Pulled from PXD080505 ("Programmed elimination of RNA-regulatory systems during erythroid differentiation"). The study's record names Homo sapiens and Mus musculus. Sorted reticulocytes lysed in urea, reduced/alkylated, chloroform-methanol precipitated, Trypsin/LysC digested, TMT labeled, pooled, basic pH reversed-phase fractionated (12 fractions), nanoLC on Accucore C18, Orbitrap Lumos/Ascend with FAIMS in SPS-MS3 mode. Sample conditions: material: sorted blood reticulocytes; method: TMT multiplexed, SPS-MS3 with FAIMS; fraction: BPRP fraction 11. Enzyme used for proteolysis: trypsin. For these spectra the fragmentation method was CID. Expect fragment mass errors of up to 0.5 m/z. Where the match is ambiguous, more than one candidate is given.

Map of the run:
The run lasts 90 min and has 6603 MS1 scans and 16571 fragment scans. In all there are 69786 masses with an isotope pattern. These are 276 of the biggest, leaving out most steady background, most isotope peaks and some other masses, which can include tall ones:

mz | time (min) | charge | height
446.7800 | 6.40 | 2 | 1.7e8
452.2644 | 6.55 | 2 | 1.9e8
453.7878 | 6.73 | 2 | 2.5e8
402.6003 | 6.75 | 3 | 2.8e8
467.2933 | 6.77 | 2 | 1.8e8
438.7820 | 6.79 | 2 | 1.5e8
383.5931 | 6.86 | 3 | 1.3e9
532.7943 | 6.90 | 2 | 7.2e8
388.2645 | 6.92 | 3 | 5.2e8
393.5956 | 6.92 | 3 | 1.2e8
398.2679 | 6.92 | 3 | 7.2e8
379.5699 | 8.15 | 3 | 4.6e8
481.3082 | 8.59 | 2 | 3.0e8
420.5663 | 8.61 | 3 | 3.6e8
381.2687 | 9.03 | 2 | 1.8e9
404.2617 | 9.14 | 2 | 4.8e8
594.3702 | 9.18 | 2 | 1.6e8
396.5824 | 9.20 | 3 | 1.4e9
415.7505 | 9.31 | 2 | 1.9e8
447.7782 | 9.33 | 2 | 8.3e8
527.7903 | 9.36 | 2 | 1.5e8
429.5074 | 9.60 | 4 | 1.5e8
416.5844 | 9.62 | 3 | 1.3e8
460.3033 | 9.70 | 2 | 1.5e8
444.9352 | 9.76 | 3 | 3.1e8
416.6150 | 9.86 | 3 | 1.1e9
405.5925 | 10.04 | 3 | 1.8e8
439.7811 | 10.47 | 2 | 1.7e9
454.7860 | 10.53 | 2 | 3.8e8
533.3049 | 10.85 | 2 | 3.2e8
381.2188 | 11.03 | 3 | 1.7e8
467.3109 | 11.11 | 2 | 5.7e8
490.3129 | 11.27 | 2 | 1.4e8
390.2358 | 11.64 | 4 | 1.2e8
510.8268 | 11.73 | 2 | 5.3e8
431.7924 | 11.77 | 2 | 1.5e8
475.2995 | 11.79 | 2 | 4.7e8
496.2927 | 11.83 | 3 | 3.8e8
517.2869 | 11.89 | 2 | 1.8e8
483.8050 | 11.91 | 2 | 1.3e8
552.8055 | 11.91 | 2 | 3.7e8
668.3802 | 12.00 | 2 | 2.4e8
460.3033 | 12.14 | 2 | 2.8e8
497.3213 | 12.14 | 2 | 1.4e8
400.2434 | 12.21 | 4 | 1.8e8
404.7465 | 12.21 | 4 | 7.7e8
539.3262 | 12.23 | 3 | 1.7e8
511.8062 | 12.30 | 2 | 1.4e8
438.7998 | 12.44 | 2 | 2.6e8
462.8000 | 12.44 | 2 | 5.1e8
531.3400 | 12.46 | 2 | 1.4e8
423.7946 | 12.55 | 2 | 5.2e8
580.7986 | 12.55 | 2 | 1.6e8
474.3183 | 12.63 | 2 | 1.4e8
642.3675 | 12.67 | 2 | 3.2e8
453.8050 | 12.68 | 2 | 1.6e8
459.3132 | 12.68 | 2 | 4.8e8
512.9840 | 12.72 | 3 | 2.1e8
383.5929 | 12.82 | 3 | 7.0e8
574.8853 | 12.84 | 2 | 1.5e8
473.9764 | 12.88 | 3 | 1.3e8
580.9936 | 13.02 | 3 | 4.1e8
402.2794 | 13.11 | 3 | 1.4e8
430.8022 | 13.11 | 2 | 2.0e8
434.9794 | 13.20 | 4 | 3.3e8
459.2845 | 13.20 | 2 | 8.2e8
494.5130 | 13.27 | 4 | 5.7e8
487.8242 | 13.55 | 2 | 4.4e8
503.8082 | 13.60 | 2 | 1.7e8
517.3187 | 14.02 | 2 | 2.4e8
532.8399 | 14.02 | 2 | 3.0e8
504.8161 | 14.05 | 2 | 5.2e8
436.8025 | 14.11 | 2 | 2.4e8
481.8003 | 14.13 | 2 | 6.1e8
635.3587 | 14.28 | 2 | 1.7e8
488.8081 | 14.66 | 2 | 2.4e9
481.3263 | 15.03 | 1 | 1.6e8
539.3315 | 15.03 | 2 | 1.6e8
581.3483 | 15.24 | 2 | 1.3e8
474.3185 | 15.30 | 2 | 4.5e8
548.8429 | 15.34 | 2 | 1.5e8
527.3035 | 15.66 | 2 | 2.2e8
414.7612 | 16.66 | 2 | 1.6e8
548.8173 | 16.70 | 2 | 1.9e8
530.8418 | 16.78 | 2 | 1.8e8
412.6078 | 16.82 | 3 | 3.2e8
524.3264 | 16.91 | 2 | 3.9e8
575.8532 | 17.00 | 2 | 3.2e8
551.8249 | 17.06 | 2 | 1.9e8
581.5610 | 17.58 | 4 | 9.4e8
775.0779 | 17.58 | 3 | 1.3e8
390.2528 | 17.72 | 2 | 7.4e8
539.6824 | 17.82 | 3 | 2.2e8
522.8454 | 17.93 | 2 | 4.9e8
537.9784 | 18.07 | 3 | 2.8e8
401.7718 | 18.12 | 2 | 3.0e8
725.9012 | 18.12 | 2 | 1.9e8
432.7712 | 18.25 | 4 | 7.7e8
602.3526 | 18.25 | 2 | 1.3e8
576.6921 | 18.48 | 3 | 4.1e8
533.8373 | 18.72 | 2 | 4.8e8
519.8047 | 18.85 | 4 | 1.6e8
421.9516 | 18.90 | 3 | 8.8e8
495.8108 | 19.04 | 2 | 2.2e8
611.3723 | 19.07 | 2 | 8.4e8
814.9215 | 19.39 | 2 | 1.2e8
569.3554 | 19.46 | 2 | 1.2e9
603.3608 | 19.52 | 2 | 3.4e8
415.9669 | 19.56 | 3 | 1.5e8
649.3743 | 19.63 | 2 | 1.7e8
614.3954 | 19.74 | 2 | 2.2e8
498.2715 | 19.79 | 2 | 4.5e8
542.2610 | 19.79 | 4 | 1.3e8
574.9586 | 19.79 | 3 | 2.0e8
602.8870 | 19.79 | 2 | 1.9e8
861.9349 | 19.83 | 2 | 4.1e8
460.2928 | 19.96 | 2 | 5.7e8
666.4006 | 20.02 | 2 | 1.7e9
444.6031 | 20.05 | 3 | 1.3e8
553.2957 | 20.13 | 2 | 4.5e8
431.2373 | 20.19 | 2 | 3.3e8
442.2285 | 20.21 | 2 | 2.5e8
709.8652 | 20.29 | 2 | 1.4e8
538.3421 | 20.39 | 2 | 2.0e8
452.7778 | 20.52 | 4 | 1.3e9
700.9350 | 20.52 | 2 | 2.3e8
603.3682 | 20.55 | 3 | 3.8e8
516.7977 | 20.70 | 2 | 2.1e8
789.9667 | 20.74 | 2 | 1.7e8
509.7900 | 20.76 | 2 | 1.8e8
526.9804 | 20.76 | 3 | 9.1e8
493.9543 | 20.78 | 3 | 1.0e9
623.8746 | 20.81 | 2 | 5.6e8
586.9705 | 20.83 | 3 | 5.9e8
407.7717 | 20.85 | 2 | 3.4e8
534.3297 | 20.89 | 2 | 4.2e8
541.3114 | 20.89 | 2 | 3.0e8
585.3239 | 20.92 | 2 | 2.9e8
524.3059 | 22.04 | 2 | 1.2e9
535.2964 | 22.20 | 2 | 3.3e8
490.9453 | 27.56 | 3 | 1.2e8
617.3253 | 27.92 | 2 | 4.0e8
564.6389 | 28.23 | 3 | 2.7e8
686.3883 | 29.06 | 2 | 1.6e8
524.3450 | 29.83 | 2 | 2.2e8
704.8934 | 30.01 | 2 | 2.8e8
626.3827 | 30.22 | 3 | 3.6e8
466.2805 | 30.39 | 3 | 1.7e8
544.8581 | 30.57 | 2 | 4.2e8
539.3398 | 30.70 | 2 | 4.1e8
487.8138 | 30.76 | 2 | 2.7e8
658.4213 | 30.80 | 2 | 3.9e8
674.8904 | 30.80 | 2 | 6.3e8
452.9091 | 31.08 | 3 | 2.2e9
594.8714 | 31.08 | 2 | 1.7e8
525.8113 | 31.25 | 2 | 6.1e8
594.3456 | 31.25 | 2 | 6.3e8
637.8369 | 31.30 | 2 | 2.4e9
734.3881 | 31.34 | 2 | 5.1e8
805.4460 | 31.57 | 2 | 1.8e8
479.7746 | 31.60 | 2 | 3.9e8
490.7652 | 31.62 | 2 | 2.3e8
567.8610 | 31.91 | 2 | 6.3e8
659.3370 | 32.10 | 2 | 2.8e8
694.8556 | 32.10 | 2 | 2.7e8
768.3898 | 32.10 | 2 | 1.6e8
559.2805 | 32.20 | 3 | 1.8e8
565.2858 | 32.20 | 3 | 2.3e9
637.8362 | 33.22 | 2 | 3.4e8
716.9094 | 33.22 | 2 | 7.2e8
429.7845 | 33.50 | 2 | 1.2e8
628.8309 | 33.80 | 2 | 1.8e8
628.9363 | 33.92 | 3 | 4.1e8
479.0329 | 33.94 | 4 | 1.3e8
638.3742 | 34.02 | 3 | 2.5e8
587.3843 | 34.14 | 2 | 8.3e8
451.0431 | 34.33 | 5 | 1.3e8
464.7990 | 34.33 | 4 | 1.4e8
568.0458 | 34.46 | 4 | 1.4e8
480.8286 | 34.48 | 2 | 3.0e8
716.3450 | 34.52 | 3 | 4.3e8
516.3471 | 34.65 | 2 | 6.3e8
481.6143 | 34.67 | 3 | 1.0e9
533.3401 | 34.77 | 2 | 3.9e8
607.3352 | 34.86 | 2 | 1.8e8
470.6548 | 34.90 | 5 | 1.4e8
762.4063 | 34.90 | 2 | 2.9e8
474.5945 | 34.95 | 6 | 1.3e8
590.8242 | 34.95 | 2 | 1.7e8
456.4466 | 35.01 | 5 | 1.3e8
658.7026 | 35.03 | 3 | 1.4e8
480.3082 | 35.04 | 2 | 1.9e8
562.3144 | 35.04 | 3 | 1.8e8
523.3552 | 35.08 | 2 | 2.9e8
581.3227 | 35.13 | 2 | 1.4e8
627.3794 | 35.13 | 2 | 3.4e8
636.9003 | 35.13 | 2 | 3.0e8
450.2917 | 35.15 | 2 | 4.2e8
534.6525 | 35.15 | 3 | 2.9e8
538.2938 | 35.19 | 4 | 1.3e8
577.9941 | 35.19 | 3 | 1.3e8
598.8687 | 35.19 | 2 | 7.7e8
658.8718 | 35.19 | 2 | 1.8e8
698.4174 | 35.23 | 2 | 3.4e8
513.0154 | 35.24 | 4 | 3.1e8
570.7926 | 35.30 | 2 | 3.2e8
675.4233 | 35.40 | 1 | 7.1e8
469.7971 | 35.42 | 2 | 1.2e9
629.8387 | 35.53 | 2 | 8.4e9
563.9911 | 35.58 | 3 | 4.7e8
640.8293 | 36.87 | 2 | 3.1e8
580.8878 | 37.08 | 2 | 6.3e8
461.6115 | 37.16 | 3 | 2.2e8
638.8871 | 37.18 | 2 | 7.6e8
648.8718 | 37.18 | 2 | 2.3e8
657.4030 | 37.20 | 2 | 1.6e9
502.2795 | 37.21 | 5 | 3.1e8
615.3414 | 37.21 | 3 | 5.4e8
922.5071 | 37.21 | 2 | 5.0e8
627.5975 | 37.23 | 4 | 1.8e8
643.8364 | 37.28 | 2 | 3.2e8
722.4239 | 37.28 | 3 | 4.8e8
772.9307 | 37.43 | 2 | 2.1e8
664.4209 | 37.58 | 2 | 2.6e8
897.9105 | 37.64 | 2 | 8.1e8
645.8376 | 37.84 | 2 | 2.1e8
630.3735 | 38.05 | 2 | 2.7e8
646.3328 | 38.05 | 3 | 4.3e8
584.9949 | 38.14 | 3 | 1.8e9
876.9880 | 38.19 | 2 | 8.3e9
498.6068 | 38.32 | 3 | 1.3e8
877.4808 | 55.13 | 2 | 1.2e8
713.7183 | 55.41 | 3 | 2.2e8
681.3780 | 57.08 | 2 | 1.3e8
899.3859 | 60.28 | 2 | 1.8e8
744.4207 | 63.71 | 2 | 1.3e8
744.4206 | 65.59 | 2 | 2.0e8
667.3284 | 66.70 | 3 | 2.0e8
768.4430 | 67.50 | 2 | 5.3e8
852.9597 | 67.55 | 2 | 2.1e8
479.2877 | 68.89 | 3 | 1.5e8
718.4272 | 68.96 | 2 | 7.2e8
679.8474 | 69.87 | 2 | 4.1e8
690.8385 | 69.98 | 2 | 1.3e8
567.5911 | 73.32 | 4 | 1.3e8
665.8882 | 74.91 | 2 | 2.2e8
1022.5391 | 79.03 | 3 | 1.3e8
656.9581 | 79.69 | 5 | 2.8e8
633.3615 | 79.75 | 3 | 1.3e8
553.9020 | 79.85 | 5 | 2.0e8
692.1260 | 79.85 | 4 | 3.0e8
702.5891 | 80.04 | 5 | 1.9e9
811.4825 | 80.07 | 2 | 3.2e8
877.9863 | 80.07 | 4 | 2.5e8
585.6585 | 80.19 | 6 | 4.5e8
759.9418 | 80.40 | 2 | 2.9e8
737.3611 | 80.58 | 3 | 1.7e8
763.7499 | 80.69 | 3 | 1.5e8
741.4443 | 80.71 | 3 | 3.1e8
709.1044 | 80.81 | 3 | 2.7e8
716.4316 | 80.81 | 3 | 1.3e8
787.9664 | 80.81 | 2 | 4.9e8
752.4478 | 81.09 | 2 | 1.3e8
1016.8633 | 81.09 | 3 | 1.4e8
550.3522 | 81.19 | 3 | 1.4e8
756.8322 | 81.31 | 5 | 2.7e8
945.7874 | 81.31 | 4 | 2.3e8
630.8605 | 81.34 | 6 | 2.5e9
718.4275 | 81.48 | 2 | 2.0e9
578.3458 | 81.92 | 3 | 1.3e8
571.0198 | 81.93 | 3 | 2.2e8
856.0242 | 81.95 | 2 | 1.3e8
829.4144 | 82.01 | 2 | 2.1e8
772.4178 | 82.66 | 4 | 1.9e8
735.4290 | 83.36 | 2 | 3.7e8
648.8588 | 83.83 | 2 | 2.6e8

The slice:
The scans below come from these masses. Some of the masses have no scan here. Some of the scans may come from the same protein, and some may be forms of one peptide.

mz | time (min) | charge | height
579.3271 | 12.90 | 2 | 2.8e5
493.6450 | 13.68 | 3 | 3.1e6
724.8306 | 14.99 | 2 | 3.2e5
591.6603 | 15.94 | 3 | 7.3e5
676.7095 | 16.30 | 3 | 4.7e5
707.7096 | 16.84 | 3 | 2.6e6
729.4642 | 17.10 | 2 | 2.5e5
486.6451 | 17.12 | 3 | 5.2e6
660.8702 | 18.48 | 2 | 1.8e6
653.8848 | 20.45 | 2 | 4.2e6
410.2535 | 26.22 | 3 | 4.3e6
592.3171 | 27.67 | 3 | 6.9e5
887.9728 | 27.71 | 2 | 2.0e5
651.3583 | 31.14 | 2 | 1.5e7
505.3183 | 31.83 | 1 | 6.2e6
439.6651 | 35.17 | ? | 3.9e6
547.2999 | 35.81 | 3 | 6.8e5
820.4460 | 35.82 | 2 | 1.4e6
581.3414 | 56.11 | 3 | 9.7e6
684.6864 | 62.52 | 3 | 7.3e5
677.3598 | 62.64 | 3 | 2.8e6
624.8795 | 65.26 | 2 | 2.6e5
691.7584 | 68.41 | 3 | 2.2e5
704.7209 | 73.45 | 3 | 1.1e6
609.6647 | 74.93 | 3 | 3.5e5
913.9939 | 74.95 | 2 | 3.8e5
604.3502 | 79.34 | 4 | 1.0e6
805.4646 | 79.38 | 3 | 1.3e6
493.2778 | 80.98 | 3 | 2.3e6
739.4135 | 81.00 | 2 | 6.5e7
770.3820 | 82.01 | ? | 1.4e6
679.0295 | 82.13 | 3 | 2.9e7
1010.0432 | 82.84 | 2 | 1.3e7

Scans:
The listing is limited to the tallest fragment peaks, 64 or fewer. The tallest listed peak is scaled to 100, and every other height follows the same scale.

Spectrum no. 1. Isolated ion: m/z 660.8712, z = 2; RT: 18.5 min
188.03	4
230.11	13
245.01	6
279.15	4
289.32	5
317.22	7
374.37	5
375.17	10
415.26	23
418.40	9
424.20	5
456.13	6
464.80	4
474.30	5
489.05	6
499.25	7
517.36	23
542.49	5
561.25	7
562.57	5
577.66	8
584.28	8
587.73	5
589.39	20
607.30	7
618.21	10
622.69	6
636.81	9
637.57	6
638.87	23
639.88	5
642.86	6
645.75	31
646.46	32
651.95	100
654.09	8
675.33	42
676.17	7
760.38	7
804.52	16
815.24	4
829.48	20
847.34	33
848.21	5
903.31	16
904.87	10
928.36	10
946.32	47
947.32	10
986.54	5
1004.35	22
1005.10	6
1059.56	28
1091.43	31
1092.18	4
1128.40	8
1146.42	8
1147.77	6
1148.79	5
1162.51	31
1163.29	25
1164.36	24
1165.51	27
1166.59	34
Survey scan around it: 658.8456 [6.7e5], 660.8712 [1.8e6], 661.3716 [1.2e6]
Annotation: {"y3 +LSR": 375.17, "y4 +V": 474.30, "y5 +S": 561.25, "y6 +N": 675.33, "y7 +E": 804.52, "y8 +V": 903.31, "y9 +T": 1004.35, "b1 +(tmt)-S": 317.22, "b2 +T": 418.40, "b3 +V": 517.36, "b4 +E": 646.46, "b5 +N": 760.38, "b6 +S": 847.34, "b7 +V": 946.32, "b8 +L": 1059.56, "b9 +S": 1146.42, "y2-NH3": 245.01, "y4-H2O": 456.13, "y9-H2O": 986.54, "b3-H2O": 499.25, "b6-H2O": 829.48, "b7-H2O": 928.36, "a1": 289.32, "a4": 618.21, "p-H2O^2": 651.95, "y6 iso1": 676.17, "b6 iso1": 848.21, "b7 iso1": 947.32}
Interpretation: (tmt)-STVENSVLSR
Certainty: 99%

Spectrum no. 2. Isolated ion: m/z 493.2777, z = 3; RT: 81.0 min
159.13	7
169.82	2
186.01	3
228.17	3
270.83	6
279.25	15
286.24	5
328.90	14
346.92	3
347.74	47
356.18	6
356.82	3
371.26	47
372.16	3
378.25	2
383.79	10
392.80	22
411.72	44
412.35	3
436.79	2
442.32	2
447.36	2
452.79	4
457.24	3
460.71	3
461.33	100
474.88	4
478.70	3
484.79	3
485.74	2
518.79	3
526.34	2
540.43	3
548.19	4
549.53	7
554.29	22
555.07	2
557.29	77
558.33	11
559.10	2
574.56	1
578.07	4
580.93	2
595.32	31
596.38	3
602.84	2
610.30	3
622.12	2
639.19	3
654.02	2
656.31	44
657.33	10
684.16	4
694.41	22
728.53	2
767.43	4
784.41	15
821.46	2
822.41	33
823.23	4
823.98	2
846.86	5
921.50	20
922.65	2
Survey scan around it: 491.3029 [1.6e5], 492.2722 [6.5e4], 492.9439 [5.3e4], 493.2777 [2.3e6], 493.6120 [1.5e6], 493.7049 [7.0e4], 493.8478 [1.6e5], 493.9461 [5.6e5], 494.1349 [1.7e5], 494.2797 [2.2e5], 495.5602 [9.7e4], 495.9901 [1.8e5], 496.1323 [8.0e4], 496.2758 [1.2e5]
Annotation: {"y3 +PVR": 371.26, "y4 +W": 557.29, "y4^2": 279.25, "y5 +V": 656.31, "y5^2": 328.90, "y6 +Q": 784.41, "y6^2": 392.80, "b3 +(tmt)-FSM": 595.32, "b4 +V": 694.41, "b4^2": 347.74, "b5 +Q": 822.41, "b5^2": 411.72, "b6 +V": 921.50, "b6^2": 461.33, "b7^2 +W": 554.29, "y6-NH3": 767.43, "y6-H2O^2": 383.79, "imm W": 159.13, "y3 iso1": 372.16, "y4 iso1": 558.33, "b3 iso1": 596.38, "y5 iso1": 657.33, "b5 iso1": 823.23, "b6 iso1": 922.65}
Interpretation: (tmt)-FSMVQVWPVR
Certainty: 99%

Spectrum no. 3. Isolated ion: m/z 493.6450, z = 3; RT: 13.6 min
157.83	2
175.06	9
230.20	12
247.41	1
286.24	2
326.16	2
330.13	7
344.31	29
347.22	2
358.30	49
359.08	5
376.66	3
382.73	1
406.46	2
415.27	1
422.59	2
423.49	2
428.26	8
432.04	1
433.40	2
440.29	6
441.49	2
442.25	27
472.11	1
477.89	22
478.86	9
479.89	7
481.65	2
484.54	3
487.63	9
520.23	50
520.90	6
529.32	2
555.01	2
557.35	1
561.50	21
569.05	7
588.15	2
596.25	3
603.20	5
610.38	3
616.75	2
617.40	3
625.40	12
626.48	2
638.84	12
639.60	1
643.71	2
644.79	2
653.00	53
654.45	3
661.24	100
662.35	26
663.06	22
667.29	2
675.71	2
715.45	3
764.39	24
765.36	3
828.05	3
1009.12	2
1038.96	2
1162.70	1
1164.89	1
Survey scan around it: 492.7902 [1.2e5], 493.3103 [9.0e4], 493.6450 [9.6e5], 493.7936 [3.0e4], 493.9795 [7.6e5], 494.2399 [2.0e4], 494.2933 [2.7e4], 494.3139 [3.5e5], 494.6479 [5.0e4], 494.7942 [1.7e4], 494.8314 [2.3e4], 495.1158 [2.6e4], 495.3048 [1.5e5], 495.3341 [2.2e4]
Annotation: {"y1 +R": 175.06, "y4 +PPA": 440.29, "y6 +VG": 596.25, "y7 +A": 667.29, "y8 +P": 764.39, "y9^2 +K(tmt)": 561.50, "b2 +(tmt)-QK(tmt)": 715.45, "b4^2 +PA": 442.25, "b6^2 +VG": 520.23, "b7^2 +P": 569.05, "b8^2 +P": 617.40, "b9^2 +A": 653.00, "a1": 330.13, "b1 or b2^2": 358.30, "p-H2O^3": 487.63, "y4 iso1": 441.49, "y8 iso1": 765.36}
Interpretation: (tmt)-QK(tmt)PAVGPPAR
Certainty: 99%

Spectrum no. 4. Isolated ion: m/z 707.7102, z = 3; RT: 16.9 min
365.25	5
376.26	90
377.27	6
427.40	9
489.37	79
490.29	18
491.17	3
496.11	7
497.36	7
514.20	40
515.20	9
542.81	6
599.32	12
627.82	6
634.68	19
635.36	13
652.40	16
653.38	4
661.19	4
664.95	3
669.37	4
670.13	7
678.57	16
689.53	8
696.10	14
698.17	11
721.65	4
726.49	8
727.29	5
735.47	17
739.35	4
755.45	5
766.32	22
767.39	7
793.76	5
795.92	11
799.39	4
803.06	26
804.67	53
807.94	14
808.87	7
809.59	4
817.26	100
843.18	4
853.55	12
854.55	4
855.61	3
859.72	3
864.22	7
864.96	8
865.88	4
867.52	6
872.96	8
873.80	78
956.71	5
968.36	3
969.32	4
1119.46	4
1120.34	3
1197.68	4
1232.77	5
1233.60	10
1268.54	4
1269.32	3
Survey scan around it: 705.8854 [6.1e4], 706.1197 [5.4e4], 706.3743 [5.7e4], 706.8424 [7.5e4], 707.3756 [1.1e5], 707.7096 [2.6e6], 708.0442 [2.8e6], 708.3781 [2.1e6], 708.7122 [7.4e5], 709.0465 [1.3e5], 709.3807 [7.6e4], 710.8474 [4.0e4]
Annotation: {"y1 +K(tmt)": 376.26, "y2 +I": 489.37, "y3 +Y": 652.40, "y5 +GG": 766.32, "y6 +S": 853.55, "y6^2": 427.40, "y11^2": 627.82, "y14^2 +PQQ": 804.67, "b5": 514.20, "b7 +PQ": 739.35, "b8 +Q": 867.52, "b9 +T": 968.36, "b12 +TGA": 1197.68, "b12^2": 599.32, "b13 +A": 1268.54, "b13^2": 634.68, "b14^2 +S": 678.57, "b16^2 +GG": 735.47, "b17^2 +Y": 817.26, "b18^2 +I": 873.80, "b14-H2O^2": 669.37, "b17-H2O^2": 807.94, "y14-NH3^2 or y14-H2O^2": 795.92, "y1 iso1": 377.27, "y2 iso1": 490.29, "b5 iso1": 515.20, "y3 iso1": 653.38, "y5 iso1": 767.39, "y6 iso1": 854.55}
Interpretation: ITNGQPQQTTGAASGGYIK(tmt)
Certainty: 99%

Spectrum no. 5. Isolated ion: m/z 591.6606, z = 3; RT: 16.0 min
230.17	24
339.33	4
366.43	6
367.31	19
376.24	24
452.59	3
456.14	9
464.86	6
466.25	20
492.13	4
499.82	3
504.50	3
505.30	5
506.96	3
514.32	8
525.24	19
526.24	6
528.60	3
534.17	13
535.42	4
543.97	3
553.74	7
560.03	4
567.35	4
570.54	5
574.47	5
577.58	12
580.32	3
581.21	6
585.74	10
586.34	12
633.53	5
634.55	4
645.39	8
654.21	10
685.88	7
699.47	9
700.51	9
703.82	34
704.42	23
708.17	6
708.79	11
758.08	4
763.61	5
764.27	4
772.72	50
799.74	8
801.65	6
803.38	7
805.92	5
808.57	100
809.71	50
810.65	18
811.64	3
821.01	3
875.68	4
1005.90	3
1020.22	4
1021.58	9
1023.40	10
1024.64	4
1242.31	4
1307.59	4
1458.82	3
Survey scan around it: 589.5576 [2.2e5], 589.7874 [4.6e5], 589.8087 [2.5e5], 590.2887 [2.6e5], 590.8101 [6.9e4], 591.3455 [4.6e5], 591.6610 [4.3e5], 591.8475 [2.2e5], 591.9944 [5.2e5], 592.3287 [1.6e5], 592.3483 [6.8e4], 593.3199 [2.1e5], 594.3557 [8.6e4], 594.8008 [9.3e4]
Annotation: -
Interpretation: no confident match

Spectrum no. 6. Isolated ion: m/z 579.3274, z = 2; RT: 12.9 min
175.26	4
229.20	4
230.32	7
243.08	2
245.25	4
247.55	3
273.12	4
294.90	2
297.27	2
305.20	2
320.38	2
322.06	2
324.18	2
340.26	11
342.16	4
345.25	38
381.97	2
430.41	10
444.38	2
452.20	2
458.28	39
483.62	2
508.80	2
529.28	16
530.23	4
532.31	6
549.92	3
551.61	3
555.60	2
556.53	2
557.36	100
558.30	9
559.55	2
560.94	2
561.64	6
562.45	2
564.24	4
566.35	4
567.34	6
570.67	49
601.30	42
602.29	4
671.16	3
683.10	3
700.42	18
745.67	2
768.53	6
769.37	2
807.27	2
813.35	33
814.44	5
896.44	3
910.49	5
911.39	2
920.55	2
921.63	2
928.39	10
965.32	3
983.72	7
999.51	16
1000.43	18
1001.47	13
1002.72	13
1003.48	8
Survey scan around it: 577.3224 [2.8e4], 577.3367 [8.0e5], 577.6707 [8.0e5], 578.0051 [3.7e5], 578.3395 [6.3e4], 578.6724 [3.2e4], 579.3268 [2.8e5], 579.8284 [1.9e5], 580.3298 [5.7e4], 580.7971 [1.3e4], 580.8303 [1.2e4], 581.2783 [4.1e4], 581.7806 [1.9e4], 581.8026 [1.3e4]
Annotation: {"y1 +R": 175.26, "y5": 601.30, "y6 +V": 700.42, "y7 +I": 813.35, "b1 +(tmt)-D": 345.25, "b2 +I": 458.28, "b3 +V": 557.36, "b5 +PN": 768.53, "b6 +Q": 896.44, "y2-NH3": 245.25, "a2": 430.41, "a3": 529.28, "p-H2O^2": 570.67, "b3 iso1": 558.30, "y5 iso1": 602.29, "b5 iso1": 769.37, "y7 iso1": 814.44}
Interpretation: (tmt)-DIVPNQSR
Certainty: 85%

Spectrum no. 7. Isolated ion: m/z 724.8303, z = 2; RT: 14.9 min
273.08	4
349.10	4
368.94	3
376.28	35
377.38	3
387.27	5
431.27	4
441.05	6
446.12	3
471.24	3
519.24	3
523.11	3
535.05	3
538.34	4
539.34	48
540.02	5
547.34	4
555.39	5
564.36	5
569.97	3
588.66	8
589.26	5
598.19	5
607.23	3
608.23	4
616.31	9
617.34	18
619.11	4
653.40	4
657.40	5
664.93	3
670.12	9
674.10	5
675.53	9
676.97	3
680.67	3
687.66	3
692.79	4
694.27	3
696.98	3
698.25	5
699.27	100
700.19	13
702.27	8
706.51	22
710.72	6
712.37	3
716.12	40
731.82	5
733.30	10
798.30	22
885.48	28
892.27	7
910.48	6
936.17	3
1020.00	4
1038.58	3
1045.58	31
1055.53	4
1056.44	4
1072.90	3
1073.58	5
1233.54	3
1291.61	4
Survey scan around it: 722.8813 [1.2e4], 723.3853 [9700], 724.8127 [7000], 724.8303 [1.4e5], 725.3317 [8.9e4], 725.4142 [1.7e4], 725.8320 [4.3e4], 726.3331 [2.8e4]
Annotation: {"y1 +K(tmt)": 376.28, "y2 +Y": 539.34, "y3 +C(cam)": 699.27, "y4 +V": 798.30, "y5 +S": 885.48, "y6 +C(cam)": 1045.58, "y8 +GM": 1233.54, "y8^2": 617.34, "b3 +TNG": 273.08, "b5 +MC(cam)": 564.36, "b8 +SVC(cam)": 910.48, "b9 +Y": 1073.58, "b4-NH3": 387.27, "b7-NH3": 733.30, "b8-H2O": 892.27, "b9-H2O": 1055.53, "p-H2O^2": 716.12, "y1 iso1": 377.38, "y3 iso1": 700.19}
Interpretation: TNGMC(cam)SVC(cam)YK(tmt)
Certainty: 99%

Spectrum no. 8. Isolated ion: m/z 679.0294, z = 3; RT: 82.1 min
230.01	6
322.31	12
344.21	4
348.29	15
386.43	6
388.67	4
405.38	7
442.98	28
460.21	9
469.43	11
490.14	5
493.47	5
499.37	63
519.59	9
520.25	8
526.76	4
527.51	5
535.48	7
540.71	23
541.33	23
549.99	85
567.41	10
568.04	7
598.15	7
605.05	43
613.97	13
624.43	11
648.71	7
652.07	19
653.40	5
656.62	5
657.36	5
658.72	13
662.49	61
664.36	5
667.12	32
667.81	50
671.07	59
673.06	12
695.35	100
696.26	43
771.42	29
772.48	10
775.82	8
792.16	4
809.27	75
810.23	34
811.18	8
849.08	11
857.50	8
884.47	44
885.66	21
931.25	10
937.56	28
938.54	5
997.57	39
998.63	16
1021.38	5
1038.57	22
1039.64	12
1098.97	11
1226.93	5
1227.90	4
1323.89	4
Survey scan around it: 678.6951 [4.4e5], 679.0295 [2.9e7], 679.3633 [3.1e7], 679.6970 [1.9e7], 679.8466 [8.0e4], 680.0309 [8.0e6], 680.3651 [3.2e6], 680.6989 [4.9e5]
Annotation: {"y2 +FR": 322.31, "y4 +EM(ox)": 598.15, "y5 +P": 695.35, "y5^2": 348.29, "y6 +N": 809.27, "y6^2": 405.38, "y7^2 +Q": 469.43, "y8 +T": 1038.57, "y8^2": 519.59, "b5": 771.42, "b6 +L": 884.47, "b6^2": 442.98, "b7 +L": 997.57, "b7^2": 499.37, "b8^2 +T": 549.99, "b9^2 +Q": 613.97, "b10^2 +N": 671.07, "b13^2 +PEM(ox)": 857.50, "b14^2 +F": 931.25, "y7-H2O^2": 460.21, "y8-NH3": 1021.38, "b8-H2O^2": 540.71, "b9-H2O^2": 605.05, "y9-H2O^2 or b3-H2O": 567.41, "p-H2O^3": 673.06, "y5 iso1": 696.26, "b5 iso1": 772.48, "y6 iso1": 810.23, "b6 iso1": 885.66, "b7 iso1": 998.63, "y8 iso1": 1039.64}
Interpretation: (tmt)-LELADLLTQNPEM(ox)FR
Certainty: 99%

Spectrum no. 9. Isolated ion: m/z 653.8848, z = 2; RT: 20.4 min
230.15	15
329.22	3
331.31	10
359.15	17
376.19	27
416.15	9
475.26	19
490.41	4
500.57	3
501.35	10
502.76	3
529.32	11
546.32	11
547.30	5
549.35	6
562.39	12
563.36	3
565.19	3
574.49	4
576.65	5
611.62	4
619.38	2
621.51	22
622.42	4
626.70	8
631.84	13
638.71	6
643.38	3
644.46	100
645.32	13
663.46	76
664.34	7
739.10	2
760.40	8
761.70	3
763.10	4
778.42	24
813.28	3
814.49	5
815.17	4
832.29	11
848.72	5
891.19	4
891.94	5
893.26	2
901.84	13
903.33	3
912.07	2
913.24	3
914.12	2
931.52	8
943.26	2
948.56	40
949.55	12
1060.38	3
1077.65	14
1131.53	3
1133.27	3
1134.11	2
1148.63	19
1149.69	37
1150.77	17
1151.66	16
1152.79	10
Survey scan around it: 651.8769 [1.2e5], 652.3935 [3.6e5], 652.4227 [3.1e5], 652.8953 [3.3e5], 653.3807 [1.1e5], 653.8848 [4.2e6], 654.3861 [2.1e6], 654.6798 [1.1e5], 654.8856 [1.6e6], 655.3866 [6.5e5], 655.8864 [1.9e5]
Annotation: {"y1 +K(tmt)": 376.19, "y2 +V": 475.26, "y3 +S": 562.39, "y4 +T": 663.46, "y5 +D": 778.42, "y7 +GL": 948.56, "b1 +(tmt)-E": 359.15, "b2 +G": 416.15, "b3 +L": 529.32, "b6 +DTS": 832.29, "b7 +V": 931.52, "y5-H2O": 760.40, "b6-H2O": 814.49, "a1": 331.31, "a3": 501.35, "y3 iso1": 563.36, "y4 iso1": 664.34, "y7 iso1": 949.55}
Interpretation: (tmt)-EGLDTSVK(tmt)
Certainty: 99%

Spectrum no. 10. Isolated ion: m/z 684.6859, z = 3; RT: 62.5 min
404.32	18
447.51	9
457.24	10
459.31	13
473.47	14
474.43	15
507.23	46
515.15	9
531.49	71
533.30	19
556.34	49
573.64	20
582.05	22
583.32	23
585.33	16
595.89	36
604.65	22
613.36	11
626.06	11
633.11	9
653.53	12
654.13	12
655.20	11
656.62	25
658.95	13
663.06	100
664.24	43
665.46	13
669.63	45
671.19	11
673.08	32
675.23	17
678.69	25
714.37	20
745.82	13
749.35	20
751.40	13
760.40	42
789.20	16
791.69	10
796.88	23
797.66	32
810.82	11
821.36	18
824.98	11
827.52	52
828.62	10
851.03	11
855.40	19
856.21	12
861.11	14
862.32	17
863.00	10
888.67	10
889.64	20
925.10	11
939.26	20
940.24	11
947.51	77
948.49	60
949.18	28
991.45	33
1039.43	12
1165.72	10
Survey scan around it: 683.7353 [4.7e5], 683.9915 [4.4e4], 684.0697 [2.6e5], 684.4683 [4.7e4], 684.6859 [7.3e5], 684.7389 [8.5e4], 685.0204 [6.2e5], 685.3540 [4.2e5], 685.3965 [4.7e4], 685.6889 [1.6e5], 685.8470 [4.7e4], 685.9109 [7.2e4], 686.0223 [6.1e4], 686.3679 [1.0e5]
Annotation: {"y3 +QTR": 404.32, "y4 +E": 533.30, "y6 +SE": 749.35, "y7 +L": 862.32, "y8 +E": 991.45, "y10^2 +PD(na)": 613.36, "y11^2 +I": 669.63, "y15^2": 855.40, "b2 +(tmt)-IN": 457.24, "b3 +V": 556.34, "b5 +TG": 714.37, "b6 +I": 827.52, "b8^2 +PD(na)": 531.49, "b9^2 +E": 595.89, "b12^2 +LSE": 760.40, "b13^2 +E": 824.98, "b6 iso1": 828.62}
Interpretation: (tmt)-INVTGIPDELSEEQTR + a sodium ion in place of a proton (+21.982 Da) (site open)
Certainty: 90%

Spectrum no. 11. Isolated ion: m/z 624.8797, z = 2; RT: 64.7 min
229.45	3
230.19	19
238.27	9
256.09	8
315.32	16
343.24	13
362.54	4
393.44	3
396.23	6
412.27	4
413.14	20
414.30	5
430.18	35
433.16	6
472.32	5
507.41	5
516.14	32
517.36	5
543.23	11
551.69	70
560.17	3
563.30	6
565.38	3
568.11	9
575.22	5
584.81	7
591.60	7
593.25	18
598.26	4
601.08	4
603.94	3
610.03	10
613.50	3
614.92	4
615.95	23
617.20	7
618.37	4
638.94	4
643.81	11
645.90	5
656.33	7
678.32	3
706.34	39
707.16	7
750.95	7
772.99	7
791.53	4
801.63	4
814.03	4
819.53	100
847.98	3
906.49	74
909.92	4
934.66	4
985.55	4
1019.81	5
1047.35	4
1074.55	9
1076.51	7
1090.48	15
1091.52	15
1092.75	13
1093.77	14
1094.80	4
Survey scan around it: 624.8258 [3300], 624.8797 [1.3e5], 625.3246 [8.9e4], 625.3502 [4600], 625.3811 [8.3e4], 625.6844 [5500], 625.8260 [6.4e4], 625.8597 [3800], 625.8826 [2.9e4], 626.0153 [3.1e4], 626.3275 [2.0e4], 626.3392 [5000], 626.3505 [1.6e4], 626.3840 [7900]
Annotation: {"y5": 543.23, "y6 +L": 656.33, "y8 +SY": 906.49, "b1 +(tmt)-L": 343.24, "b3 +SY": 593.25, "b4 +L": 706.34, "b8": 1074.55, "y4-NH3": 413.14, "b3-H2O": 575.22, "b7-H2O": 985.55, "a1": 315.32, "a3": 565.38, "y4 or b2": 430.18, "y7 or b5": 819.53, "p-H2O^2": 615.95, "y4-NH3 iso1": 414.30, "b4 iso1": 707.16}
Interpretation: (tmt)-LSYLLPSAR
Certainty: 99%

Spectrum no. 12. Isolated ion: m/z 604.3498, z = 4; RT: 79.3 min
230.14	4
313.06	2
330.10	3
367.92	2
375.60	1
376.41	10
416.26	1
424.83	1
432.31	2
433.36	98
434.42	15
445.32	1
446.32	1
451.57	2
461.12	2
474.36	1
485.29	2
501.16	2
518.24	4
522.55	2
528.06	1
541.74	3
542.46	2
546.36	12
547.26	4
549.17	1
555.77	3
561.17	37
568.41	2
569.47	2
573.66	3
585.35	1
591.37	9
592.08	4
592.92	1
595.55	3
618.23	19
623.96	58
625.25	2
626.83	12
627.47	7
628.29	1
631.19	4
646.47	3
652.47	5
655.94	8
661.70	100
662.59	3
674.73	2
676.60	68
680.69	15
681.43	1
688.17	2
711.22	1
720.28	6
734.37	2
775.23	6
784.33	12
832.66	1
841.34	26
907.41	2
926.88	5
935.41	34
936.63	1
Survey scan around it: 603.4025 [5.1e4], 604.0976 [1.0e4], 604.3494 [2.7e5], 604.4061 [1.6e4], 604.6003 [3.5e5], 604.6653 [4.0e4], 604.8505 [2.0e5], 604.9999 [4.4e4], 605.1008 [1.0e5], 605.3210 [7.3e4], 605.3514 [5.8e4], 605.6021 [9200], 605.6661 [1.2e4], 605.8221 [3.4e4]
Annotation: {"y1 +K(tmt)": 376.41, "y2 +G": 433.36, "y3 +I": 546.36, "b8^2": 591.37, "b9^2 +A": 626.83, "b10^2 +V": 676.60, "b12^2 +SQ": 784.33, "b13^2 +N": 841.34, "b15^2 +MG": 935.41, "y2 iso1": 434.42, "y3 iso1": 547.26}
Interpretation: (tmt)-VRPLNC(cam)IVAVSQNMGIGK(tmt)
Certainty: 99%

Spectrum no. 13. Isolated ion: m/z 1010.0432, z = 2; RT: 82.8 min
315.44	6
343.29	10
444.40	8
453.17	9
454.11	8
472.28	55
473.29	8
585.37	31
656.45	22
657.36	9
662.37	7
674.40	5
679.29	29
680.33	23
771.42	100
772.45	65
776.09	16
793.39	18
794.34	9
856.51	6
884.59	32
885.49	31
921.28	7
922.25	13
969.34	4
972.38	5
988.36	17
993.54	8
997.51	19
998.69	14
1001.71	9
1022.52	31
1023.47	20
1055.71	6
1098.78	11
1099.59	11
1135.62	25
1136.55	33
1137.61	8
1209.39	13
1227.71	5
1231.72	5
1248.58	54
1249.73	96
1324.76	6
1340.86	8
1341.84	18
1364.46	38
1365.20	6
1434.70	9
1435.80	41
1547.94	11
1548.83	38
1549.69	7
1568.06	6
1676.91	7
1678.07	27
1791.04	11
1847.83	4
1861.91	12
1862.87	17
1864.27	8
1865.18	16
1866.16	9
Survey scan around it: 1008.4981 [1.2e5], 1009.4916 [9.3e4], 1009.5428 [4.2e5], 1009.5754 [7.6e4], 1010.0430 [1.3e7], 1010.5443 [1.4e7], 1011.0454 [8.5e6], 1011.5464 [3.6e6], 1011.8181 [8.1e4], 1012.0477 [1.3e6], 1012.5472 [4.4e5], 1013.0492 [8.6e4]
Against scan 8, the neutral mass is about 15.99 Da lighter. The peaks in common include scan 8's b5, b6 and b7. Shifted by that mass: that scan's y5 to 679.29, y6 to 793.39, y8 to 1022.52.
Annotation: {"y3 +MFR": 453.17, "y5 +PE": 679.29, "y6 +N": 793.39, "y7 +Q": 921.28, "y8 +T": 1022.52, "y9 +L": 1135.62, "y10 +L": 1248.58, "y12 +AD": 1434.70, "y13 +L": 1547.94, "y14 +E": 1676.91, "b1 +(tmt)-L": 343.29, "b2 +E": 472.28, "b3 +L": 585.37, "b4 +A": 656.45, "b5 +D": 771.42, "b6 +L": 884.59, "b7 +L": 997.51, "b8 +T": 1098.78, "b10 +QN": 1340.86, "y5-NH3": 662.37, "y10-NH3": 1231.72, "b12-H2O": 1548.83, "a1": 315.44, "a2": 444.40, "a6": 856.51, "b2 iso1": 473.29, "b4 iso1": 657.36, "b5 iso1": 772.45, "y6 iso1": 794.34, "b7 iso1": 998.69, "y8 iso1": 1023.47, "b12-H2O iso1": 1549.69}
Interpretation: (tmt)-LELADLLTQNPEMFR
Certainty: 99%

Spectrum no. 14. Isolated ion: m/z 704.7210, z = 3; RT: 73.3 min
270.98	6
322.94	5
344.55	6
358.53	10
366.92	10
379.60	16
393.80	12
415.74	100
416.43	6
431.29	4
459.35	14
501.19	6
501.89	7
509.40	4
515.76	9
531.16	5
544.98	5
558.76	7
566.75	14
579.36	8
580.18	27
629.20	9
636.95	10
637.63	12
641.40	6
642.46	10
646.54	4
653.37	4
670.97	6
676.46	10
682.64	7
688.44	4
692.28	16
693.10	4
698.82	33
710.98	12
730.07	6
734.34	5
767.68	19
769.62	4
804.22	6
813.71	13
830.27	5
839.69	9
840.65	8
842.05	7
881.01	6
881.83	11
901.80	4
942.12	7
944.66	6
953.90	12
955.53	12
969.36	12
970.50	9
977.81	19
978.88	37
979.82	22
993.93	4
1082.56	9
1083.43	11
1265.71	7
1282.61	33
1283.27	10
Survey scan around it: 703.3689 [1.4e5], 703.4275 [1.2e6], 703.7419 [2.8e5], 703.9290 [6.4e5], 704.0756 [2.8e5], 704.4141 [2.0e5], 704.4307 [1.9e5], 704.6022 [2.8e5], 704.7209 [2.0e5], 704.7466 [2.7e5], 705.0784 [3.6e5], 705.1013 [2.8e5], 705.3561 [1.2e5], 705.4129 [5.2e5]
Annotation: {"y4": 579.36, "y5 +L": 692.28, "y8 +ENF": 1082.56, "y10 +SL": 1282.61, "b2^2 +(tmt)-K(tmt)G": 322.94, "b3^2 +A": 358.53, "b4^2 +D": 415.74, "b5^2 +S": 459.35, "b6^2 +L": 515.76, "b7^2 +E": 580.18, "b8^2 +N": 637.63, "b9^2 +F": 710.98, "b10^2 +L": 767.68, "b13^2 +FQE": 969.36, "p-H2O^3": 698.82, "y5 iso1": 693.10}
Interpretation: (tmt)-K(tmt)GADSLENFLFQER
Certainty: 99%

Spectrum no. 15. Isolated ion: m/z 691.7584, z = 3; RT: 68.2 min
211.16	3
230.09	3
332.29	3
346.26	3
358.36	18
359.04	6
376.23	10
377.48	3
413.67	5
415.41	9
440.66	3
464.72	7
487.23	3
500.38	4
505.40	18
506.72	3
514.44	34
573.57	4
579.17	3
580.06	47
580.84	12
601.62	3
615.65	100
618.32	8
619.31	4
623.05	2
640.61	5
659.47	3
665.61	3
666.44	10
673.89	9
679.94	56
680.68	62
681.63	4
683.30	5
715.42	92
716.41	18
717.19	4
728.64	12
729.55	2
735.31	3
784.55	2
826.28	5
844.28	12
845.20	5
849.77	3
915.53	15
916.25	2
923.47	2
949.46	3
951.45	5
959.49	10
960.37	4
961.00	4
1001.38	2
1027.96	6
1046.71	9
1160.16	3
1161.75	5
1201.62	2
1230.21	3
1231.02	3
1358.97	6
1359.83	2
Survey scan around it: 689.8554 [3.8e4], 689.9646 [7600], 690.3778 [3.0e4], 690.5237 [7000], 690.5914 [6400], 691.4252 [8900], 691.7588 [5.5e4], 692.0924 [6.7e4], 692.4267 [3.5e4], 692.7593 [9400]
Annotation: {"y1 +K(tmt)": 376.23, "y2 +E": 505.40, "y3 +L": 618.32, "y4 +P": 715.42, "y5 +E": 844.28, "y6 +A": 915.53, "y7 +M": 1046.71, "y8^2 +V": 573.57, "y9^2 +V": 623.05, "b3^2 +(tmt)-K(tmt)IE": 415.41, "b5^2 +VV": 514.44, "b6^2 +M": 580.06, "b7^2 +A": 615.65, "b8 +E": 1358.97, "b8^2": 679.94, "b9^2 +P": 728.64, "b11^2 +LE": 849.77, "y2-H2O": 487.23, "y4^2 or y1-H2O": 358.36, "y3 iso1": 619.31, "y4 iso1": 716.41, "y5 iso1": 845.20, "b8 iso1": 1359.83}
Interpretation: (tmt)-K(tmt)IEVVMAEPLEK(tmt)
Certainty: 99%

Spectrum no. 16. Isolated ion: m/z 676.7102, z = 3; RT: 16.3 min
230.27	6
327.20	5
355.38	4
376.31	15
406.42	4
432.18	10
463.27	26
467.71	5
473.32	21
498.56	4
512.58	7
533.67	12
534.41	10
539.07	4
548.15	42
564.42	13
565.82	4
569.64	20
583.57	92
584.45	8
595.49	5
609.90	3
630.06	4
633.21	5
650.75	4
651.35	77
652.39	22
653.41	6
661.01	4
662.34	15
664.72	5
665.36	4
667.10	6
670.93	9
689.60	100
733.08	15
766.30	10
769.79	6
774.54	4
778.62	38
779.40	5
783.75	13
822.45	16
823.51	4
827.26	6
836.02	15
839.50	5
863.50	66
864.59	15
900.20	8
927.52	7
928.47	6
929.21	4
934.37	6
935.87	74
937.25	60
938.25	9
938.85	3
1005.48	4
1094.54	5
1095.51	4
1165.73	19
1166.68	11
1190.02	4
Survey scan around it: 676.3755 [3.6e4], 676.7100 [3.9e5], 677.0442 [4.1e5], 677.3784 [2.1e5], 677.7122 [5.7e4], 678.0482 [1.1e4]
Annotation: {"y1 +K(tmt)": 376.31, "y2 +S": 463.27, "y3 +T": 564.42, "y4 +S": 651.35, "y5 +D": 766.30, "y6 +P": 863.50, "y6^2": 432.18, "y7^2 +A": 467.71, "y8 +A": 1005.48, "y10^2 +PS": 595.49, "y13^2 +RPL": 778.62, "y14^2 +D": 836.02, "b2 +(tmt)-QD": 473.32, "b5 +RPL": 839.50, "b8 +PSA": 1094.54, "b8^2": 548.15, "b9 +A": 1165.73, "b9^2": 583.57, "b11^2 +PD": 689.60, "b12^2 +S": 733.08, "b13^2 +T": 783.75, "b5-NH3": 822.45, "b13-H2O^2": 774.54, "p-H2O^3": 670.93, "y4 iso1": 652.39, "b5-NH3 iso1": 823.51, "y6 iso1": 864.59, "b8 iso1": 1095.51, "b9 iso1": 1166.68}
Interpretation: (tmt)-QDRPLPSAAPDSTSK(tmt)
Certainty: 99%

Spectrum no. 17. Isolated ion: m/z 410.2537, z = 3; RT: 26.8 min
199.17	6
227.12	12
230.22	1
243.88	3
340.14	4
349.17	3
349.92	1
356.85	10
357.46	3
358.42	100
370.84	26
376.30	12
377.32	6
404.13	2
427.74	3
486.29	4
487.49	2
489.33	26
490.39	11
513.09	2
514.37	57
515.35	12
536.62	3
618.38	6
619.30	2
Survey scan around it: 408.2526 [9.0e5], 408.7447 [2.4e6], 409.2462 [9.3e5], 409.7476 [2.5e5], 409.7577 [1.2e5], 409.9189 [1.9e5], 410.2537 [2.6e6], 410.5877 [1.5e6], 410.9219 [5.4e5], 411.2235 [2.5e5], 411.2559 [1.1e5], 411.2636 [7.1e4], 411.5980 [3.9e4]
Annotation: {"y4": 514.37, "b1 or b4^2": 358.42, "y4 iso1": 515.35}
Interpretation: (tmt)-QELDLLLR
Certainty: 40%
Not ruled out: (tmt)-QELDLILR - 40%

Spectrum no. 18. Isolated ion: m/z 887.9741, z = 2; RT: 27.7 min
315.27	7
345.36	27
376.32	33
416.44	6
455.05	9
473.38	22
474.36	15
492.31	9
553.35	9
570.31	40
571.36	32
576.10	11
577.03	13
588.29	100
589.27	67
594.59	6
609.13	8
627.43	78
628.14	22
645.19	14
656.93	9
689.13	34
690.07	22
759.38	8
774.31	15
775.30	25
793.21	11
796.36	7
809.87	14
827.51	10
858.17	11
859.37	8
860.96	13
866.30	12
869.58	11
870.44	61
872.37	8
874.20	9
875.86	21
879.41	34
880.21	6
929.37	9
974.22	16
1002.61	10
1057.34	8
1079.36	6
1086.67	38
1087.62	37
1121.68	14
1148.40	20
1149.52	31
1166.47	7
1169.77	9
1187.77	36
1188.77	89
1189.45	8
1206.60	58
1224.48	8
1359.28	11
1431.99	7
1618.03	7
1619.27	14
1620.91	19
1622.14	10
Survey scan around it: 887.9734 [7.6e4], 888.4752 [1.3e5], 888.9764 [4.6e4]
Annotation: {"y1 +K(tmt)": 376.32, "y4 +GPP": 627.43, "y5 +F": 774.31, "y8 +PSQ": 1086.67, "y9 +T": 1187.77, "y9^2": 594.59, "b1 +(tmt)-D": 345.36, "b3 +QD": 588.29, "b4 +T": 689.13, "b8": 1148.40, "y3-NH3": 553.35, "y9-H2O": 1169.77, "y2 or b2": 473.38, "y3 or b3-H2O": 570.31, "p-H2O^2": 879.41}
Interpretation: (tmt)-DQDTPSQFGPPK(tmt)
Certainty: 99%

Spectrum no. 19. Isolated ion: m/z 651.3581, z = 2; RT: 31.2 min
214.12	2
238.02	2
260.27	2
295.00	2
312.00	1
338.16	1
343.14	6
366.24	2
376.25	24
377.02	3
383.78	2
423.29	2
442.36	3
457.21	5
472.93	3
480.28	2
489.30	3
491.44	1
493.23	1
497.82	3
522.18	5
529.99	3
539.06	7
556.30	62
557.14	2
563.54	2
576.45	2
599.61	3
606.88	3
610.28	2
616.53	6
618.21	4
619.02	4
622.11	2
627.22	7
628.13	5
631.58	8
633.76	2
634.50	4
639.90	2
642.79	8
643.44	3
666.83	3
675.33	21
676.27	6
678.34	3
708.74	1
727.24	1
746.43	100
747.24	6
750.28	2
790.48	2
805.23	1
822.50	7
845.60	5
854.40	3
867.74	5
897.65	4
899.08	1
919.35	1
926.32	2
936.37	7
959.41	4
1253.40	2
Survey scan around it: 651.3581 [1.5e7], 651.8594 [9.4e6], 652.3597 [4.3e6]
Annotation: {"y1 +K(tmt)": 376.25, "y2 +L": 489.30, "y4 +PC(cam)": 746.43, "y5 +V": 845.60, "y5^2": 423.29, "y6^2 +N": 480.28, "y7^2 +V": 529.99, "b3 +NEV": 343.14, "b4 +N": 457.21, "b5 +V": 556.30, "b5 iso1": 557.14, "y4 iso1": 747.24}
Interpretation: NEVNVPC(cam)LK(tmt)
Certainty: 99%

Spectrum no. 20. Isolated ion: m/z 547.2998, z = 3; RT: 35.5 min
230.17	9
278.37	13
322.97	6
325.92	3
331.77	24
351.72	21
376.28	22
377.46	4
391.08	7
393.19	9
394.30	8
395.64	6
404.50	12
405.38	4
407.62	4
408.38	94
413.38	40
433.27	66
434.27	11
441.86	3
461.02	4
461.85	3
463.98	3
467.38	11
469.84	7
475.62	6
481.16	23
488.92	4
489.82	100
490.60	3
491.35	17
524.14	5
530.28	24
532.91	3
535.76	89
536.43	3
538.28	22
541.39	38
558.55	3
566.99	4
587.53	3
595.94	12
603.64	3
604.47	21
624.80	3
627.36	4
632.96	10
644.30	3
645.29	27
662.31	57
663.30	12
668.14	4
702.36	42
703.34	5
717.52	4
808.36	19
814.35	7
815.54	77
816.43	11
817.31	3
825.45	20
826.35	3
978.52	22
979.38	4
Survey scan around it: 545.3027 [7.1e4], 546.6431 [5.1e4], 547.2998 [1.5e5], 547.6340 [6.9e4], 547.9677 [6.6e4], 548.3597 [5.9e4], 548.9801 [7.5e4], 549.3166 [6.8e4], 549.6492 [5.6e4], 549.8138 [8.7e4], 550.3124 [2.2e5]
Annotation: {"y1 +K(tmt)": 376.28, "y2 +G": 433.27, "y4 +ND": 662.31, "y4^2": 331.77, "y5 +Y": 825.45, "y5^2": 413.38, "y6^2 +L": 469.84, "b2 +(tmt)-FN": 491.35, "b4 +PN": 702.36, "b4^2": 351.72, "b5 +L": 815.54, "b5^2": 408.38, "b6 +Y": 978.52, "b6^2": 489.82, "b8^2 +ND": 604.47, "b9^2 +G": 632.96, "y3-H2O": 530.28, "y4-H2O": 644.30, "y4-NH3": 645.29, "y5-NH3": 808.36, "p-H2O^3": 541.39, "y1 iso1": 377.46, "y2 iso1": 434.27, "y4 iso1": 663.30, "b4 iso1": 703.34, "b5 iso1": 816.43, "y5 iso1": 826.35, "b6 iso1": 979.38}
Interpretation: (tmt)-FNPNLYNDGK(tmt)
Certainty: 99%

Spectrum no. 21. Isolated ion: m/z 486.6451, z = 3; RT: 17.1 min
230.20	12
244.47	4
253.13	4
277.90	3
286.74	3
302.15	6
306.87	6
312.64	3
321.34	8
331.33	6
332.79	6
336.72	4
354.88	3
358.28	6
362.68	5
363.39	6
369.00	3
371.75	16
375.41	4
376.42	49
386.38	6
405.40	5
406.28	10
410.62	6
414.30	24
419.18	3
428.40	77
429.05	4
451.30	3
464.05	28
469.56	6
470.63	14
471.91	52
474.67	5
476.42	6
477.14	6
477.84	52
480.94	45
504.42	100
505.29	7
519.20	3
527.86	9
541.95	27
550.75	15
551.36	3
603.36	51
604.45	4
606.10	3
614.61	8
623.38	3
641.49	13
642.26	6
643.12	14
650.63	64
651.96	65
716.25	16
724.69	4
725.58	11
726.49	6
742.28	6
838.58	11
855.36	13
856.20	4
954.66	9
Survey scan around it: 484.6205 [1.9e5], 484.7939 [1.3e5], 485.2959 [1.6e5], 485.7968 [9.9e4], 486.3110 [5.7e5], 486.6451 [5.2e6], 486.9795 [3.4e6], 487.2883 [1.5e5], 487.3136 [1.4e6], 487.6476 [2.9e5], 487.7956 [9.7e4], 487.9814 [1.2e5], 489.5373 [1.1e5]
Annotation: {"y1 +K(tmt)": 376.42, "y2 +Q": 504.42, "y3 +V": 603.36, "b1 +(tmt)-R": 386.38, "b4 +PAS": 641.49, "b4^2": 321.34, "b5^2 +T": 371.75, "b6 +L": 855.36, "b6^2": 428.40, "b7 +V": 954.66, "b7^2": 477.84, "b8^2 +Q": 541.95, "y8-H2O^2": 527.86, "b6-NH3": 838.58, "p-H2O^3": 480.94, "y2 iso1": 505.29, "y3 iso1": 604.45, "b6 iso1": 856.20}
Interpretation: (tmt)-RPASTLVQK(tmt)
Certainty: 99%

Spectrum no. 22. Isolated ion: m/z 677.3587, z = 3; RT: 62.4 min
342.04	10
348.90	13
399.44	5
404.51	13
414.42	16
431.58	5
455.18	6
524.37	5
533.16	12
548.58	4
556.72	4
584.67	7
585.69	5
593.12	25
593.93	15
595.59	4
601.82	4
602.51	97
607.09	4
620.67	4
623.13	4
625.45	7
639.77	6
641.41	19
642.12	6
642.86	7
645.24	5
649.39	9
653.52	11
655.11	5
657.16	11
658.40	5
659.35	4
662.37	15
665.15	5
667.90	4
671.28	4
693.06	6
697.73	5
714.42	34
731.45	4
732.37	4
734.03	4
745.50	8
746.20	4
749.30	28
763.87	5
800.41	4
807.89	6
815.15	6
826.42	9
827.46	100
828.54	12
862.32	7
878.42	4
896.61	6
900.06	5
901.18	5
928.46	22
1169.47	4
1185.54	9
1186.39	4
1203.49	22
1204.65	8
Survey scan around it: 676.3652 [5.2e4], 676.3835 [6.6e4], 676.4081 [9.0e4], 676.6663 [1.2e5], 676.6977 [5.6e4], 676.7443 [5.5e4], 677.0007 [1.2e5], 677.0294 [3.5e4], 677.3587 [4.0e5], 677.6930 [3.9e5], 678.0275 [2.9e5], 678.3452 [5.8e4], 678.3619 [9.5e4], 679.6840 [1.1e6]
Relative to scan 10, this peptide measures about 21.98 Da lighter. Recurring here: that scan's b5, b6, y4, y6 and y7. Moved by the same mass, divided by the ion's charge: scan 10's y10^2 to 602.51.
Annotation: {"y4": 533.16, "y5 +E": 662.37, "y6 +S": 749.30, "y7 +L": 862.32, "y10 +PDE": 1203.49, "y10^2": 602.51, "b5": 714.42, "b6 +I": 827.46, "b6^2": 414.42, "b10^2": 641.41, "b15^2": 928.46, "y5-NH3": 645.24, "y10-H2O": 1185.54, "b6 iso1": 828.54, "y10-H2O iso1": 1186.39, "y10 iso1": 1204.65}
Interpretation: (tmt)-INVTGIPDELSEEQTR
Certainty: 99%

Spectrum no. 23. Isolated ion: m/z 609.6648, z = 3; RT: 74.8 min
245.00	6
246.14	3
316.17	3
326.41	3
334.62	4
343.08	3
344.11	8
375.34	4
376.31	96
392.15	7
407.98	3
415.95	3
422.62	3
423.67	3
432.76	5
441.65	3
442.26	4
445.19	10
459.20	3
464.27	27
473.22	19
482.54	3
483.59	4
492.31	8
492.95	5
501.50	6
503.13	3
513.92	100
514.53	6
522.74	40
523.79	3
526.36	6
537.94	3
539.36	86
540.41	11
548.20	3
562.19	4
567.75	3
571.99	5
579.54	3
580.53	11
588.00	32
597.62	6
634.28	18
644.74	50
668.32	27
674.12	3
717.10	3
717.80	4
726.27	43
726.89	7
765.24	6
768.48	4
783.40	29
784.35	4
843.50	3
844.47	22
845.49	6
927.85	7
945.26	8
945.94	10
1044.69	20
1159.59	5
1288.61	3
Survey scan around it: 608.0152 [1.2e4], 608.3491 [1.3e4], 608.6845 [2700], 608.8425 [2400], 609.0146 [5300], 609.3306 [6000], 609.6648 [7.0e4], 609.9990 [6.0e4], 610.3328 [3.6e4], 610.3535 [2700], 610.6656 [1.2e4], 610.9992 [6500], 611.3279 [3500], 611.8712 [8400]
Annotation: {"y1 +K(tmt)": 376.31, "y2 +Y": 539.36, "y3 +E": 668.32, "y4 +D": 783.40, "y5^2 +V": 441.65, "y6^2 +T": 492.31, "b3 +(tmt)-IC(cam)M": 634.28, "b5 +PL": 844.47, "b6^2 +T": 473.22, "b7 +V": 1044.69, "b7^2": 522.74, "b8 +D": 1159.59, "b8^2": 580.53, "b9 +E": 1288.61, "b9^2": 644.74, "b10^2 +Y": 726.27, "y5-H2O^2": 432.76, "b6-H2O^2": 464.27, "b7-H2O^2": 513.92, "y2 iso1": 540.41, "y4 iso1": 784.35, "b5 iso1": 845.49}
Interpretation: (tmt)-IC(cam)MPLTVDEYK(tmt)
Certainty: 99%

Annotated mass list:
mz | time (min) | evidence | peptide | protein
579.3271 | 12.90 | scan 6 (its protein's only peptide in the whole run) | (tmt)-DIVPNQSR | Cep192 (rests on one peptide)
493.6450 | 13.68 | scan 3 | (tmt)-QK(tmt)PAVGPPAR | Tdrd3
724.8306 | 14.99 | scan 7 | TNGMC(cam)SVC(cam)YK(tmt) | Zfand6 (or a close relative)
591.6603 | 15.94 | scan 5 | unlabelled | -
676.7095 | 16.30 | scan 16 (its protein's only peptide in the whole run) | (tmt)-QDRPLPSAAPDSTSK(tmt) | Soat2 (rests on one peptide)
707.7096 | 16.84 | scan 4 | ITNGQPQQTTGAASGGYIK(tmt) | Snap23
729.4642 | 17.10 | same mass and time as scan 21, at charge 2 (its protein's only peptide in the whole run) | (tmt)-RPASTLVQK(tmt) | Sphk1 (rests on one peptide)
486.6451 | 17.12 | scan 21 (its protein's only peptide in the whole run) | (tmt)-RPASTLVQK(tmt) | Sphk1 (rests on one peptide)
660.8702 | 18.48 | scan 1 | (tmt)-STVENSVLSR | Tdrd3
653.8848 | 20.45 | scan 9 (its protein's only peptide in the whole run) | (tmt)-EGLDTSVK(tmt) | Camsap1 (rests on one peptide)
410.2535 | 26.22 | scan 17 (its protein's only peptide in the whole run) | (tmt)-QELDLLLR (only a guess) | Trmt44, if the peptide is right (rests on one peptide)
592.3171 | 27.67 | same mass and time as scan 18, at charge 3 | (tmt)-DQDTPSQFGPPK(tmt) | Tubgcp5
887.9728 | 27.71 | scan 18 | (tmt)-DQDTPSQFGPPK(tmt) | Tubgcp5
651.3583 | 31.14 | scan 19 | NEVNVPC(cam)LK(tmt) | Fryl
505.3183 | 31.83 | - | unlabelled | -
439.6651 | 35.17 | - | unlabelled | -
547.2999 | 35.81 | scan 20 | (tmt)-FNPNLYNDGK(tmt) | Birc6
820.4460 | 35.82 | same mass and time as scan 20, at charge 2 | (tmt)-FNPNLYNDGK(tmt) | Birc6
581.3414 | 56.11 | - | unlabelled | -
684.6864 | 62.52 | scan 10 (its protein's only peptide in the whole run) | (tmt)-INVTGIPDELSEEQTR with a sodium ion in place of a proton (+21.982 Da) (unlocalised) | Nmi (rests on one peptide)
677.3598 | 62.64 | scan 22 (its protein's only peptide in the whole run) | (tmt)-INVTGIPDELSEEQTR | Nmi (rests on one peptide)
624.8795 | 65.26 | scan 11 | (tmt)-LSYLLPSAR | Birc6
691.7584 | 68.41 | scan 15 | (tmt)-K(tmt)IEVVMAEPLEK(tmt) | Fryl
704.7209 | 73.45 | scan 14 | (tmt)-K(tmt)GADSLENFLFQER | Ddx3y
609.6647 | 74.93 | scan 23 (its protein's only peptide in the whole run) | (tmt)-IC(cam)MPLTVDEYK(tmt) | Pitpnc1 (rests on one peptide)
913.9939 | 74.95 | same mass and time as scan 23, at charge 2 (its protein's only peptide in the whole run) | (tmt)-IC(cam)MPLTVDEYK(tmt) | Pitpnc1 (rests on one peptide)
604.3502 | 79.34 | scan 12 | (tmt)-VRPLNC(cam)IVAVSQNMGIGK(tmt) | Dhfr
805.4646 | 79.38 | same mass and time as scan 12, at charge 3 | (tmt)-VRPLNC(cam)IVAVSQNMGIGK(tmt) | Dhfr
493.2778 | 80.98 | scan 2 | (tmt)-FSMVQVWPVR | Atp6v1a
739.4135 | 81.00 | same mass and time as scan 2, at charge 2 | (tmt)-FSMVQVWPVR | Atp6v1a
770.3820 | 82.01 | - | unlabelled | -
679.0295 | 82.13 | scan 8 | (tmt)-LELADLLTQNPEM(ox)FR | Ube2l6
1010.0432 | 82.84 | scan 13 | (tmt)-LELADLLTQNPEMFR | Ube2l6

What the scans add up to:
- Scans 1 and 3: 2 peptides of Tudor domain-containing protein 3 (Tdrd3, Q91W18). These scans cover residues 329-338 and 438-447 of its 743 residues.
- Scans 11 and 20: 2 peptides of Dual E2 ubiquitin-conjugating enzyme/E3 ubiquitin-protein ligase BIRC6 (Birc6, O88738). These scans cover residues 262-270 and 4680-4689 of its 4882 residues.
- Scans 15 and 19: 2 peptides of FRY like transcription coactivator (Fryl, F8VQ05). These scans cover residues 31-42 and 282-290 of its 3007 residues.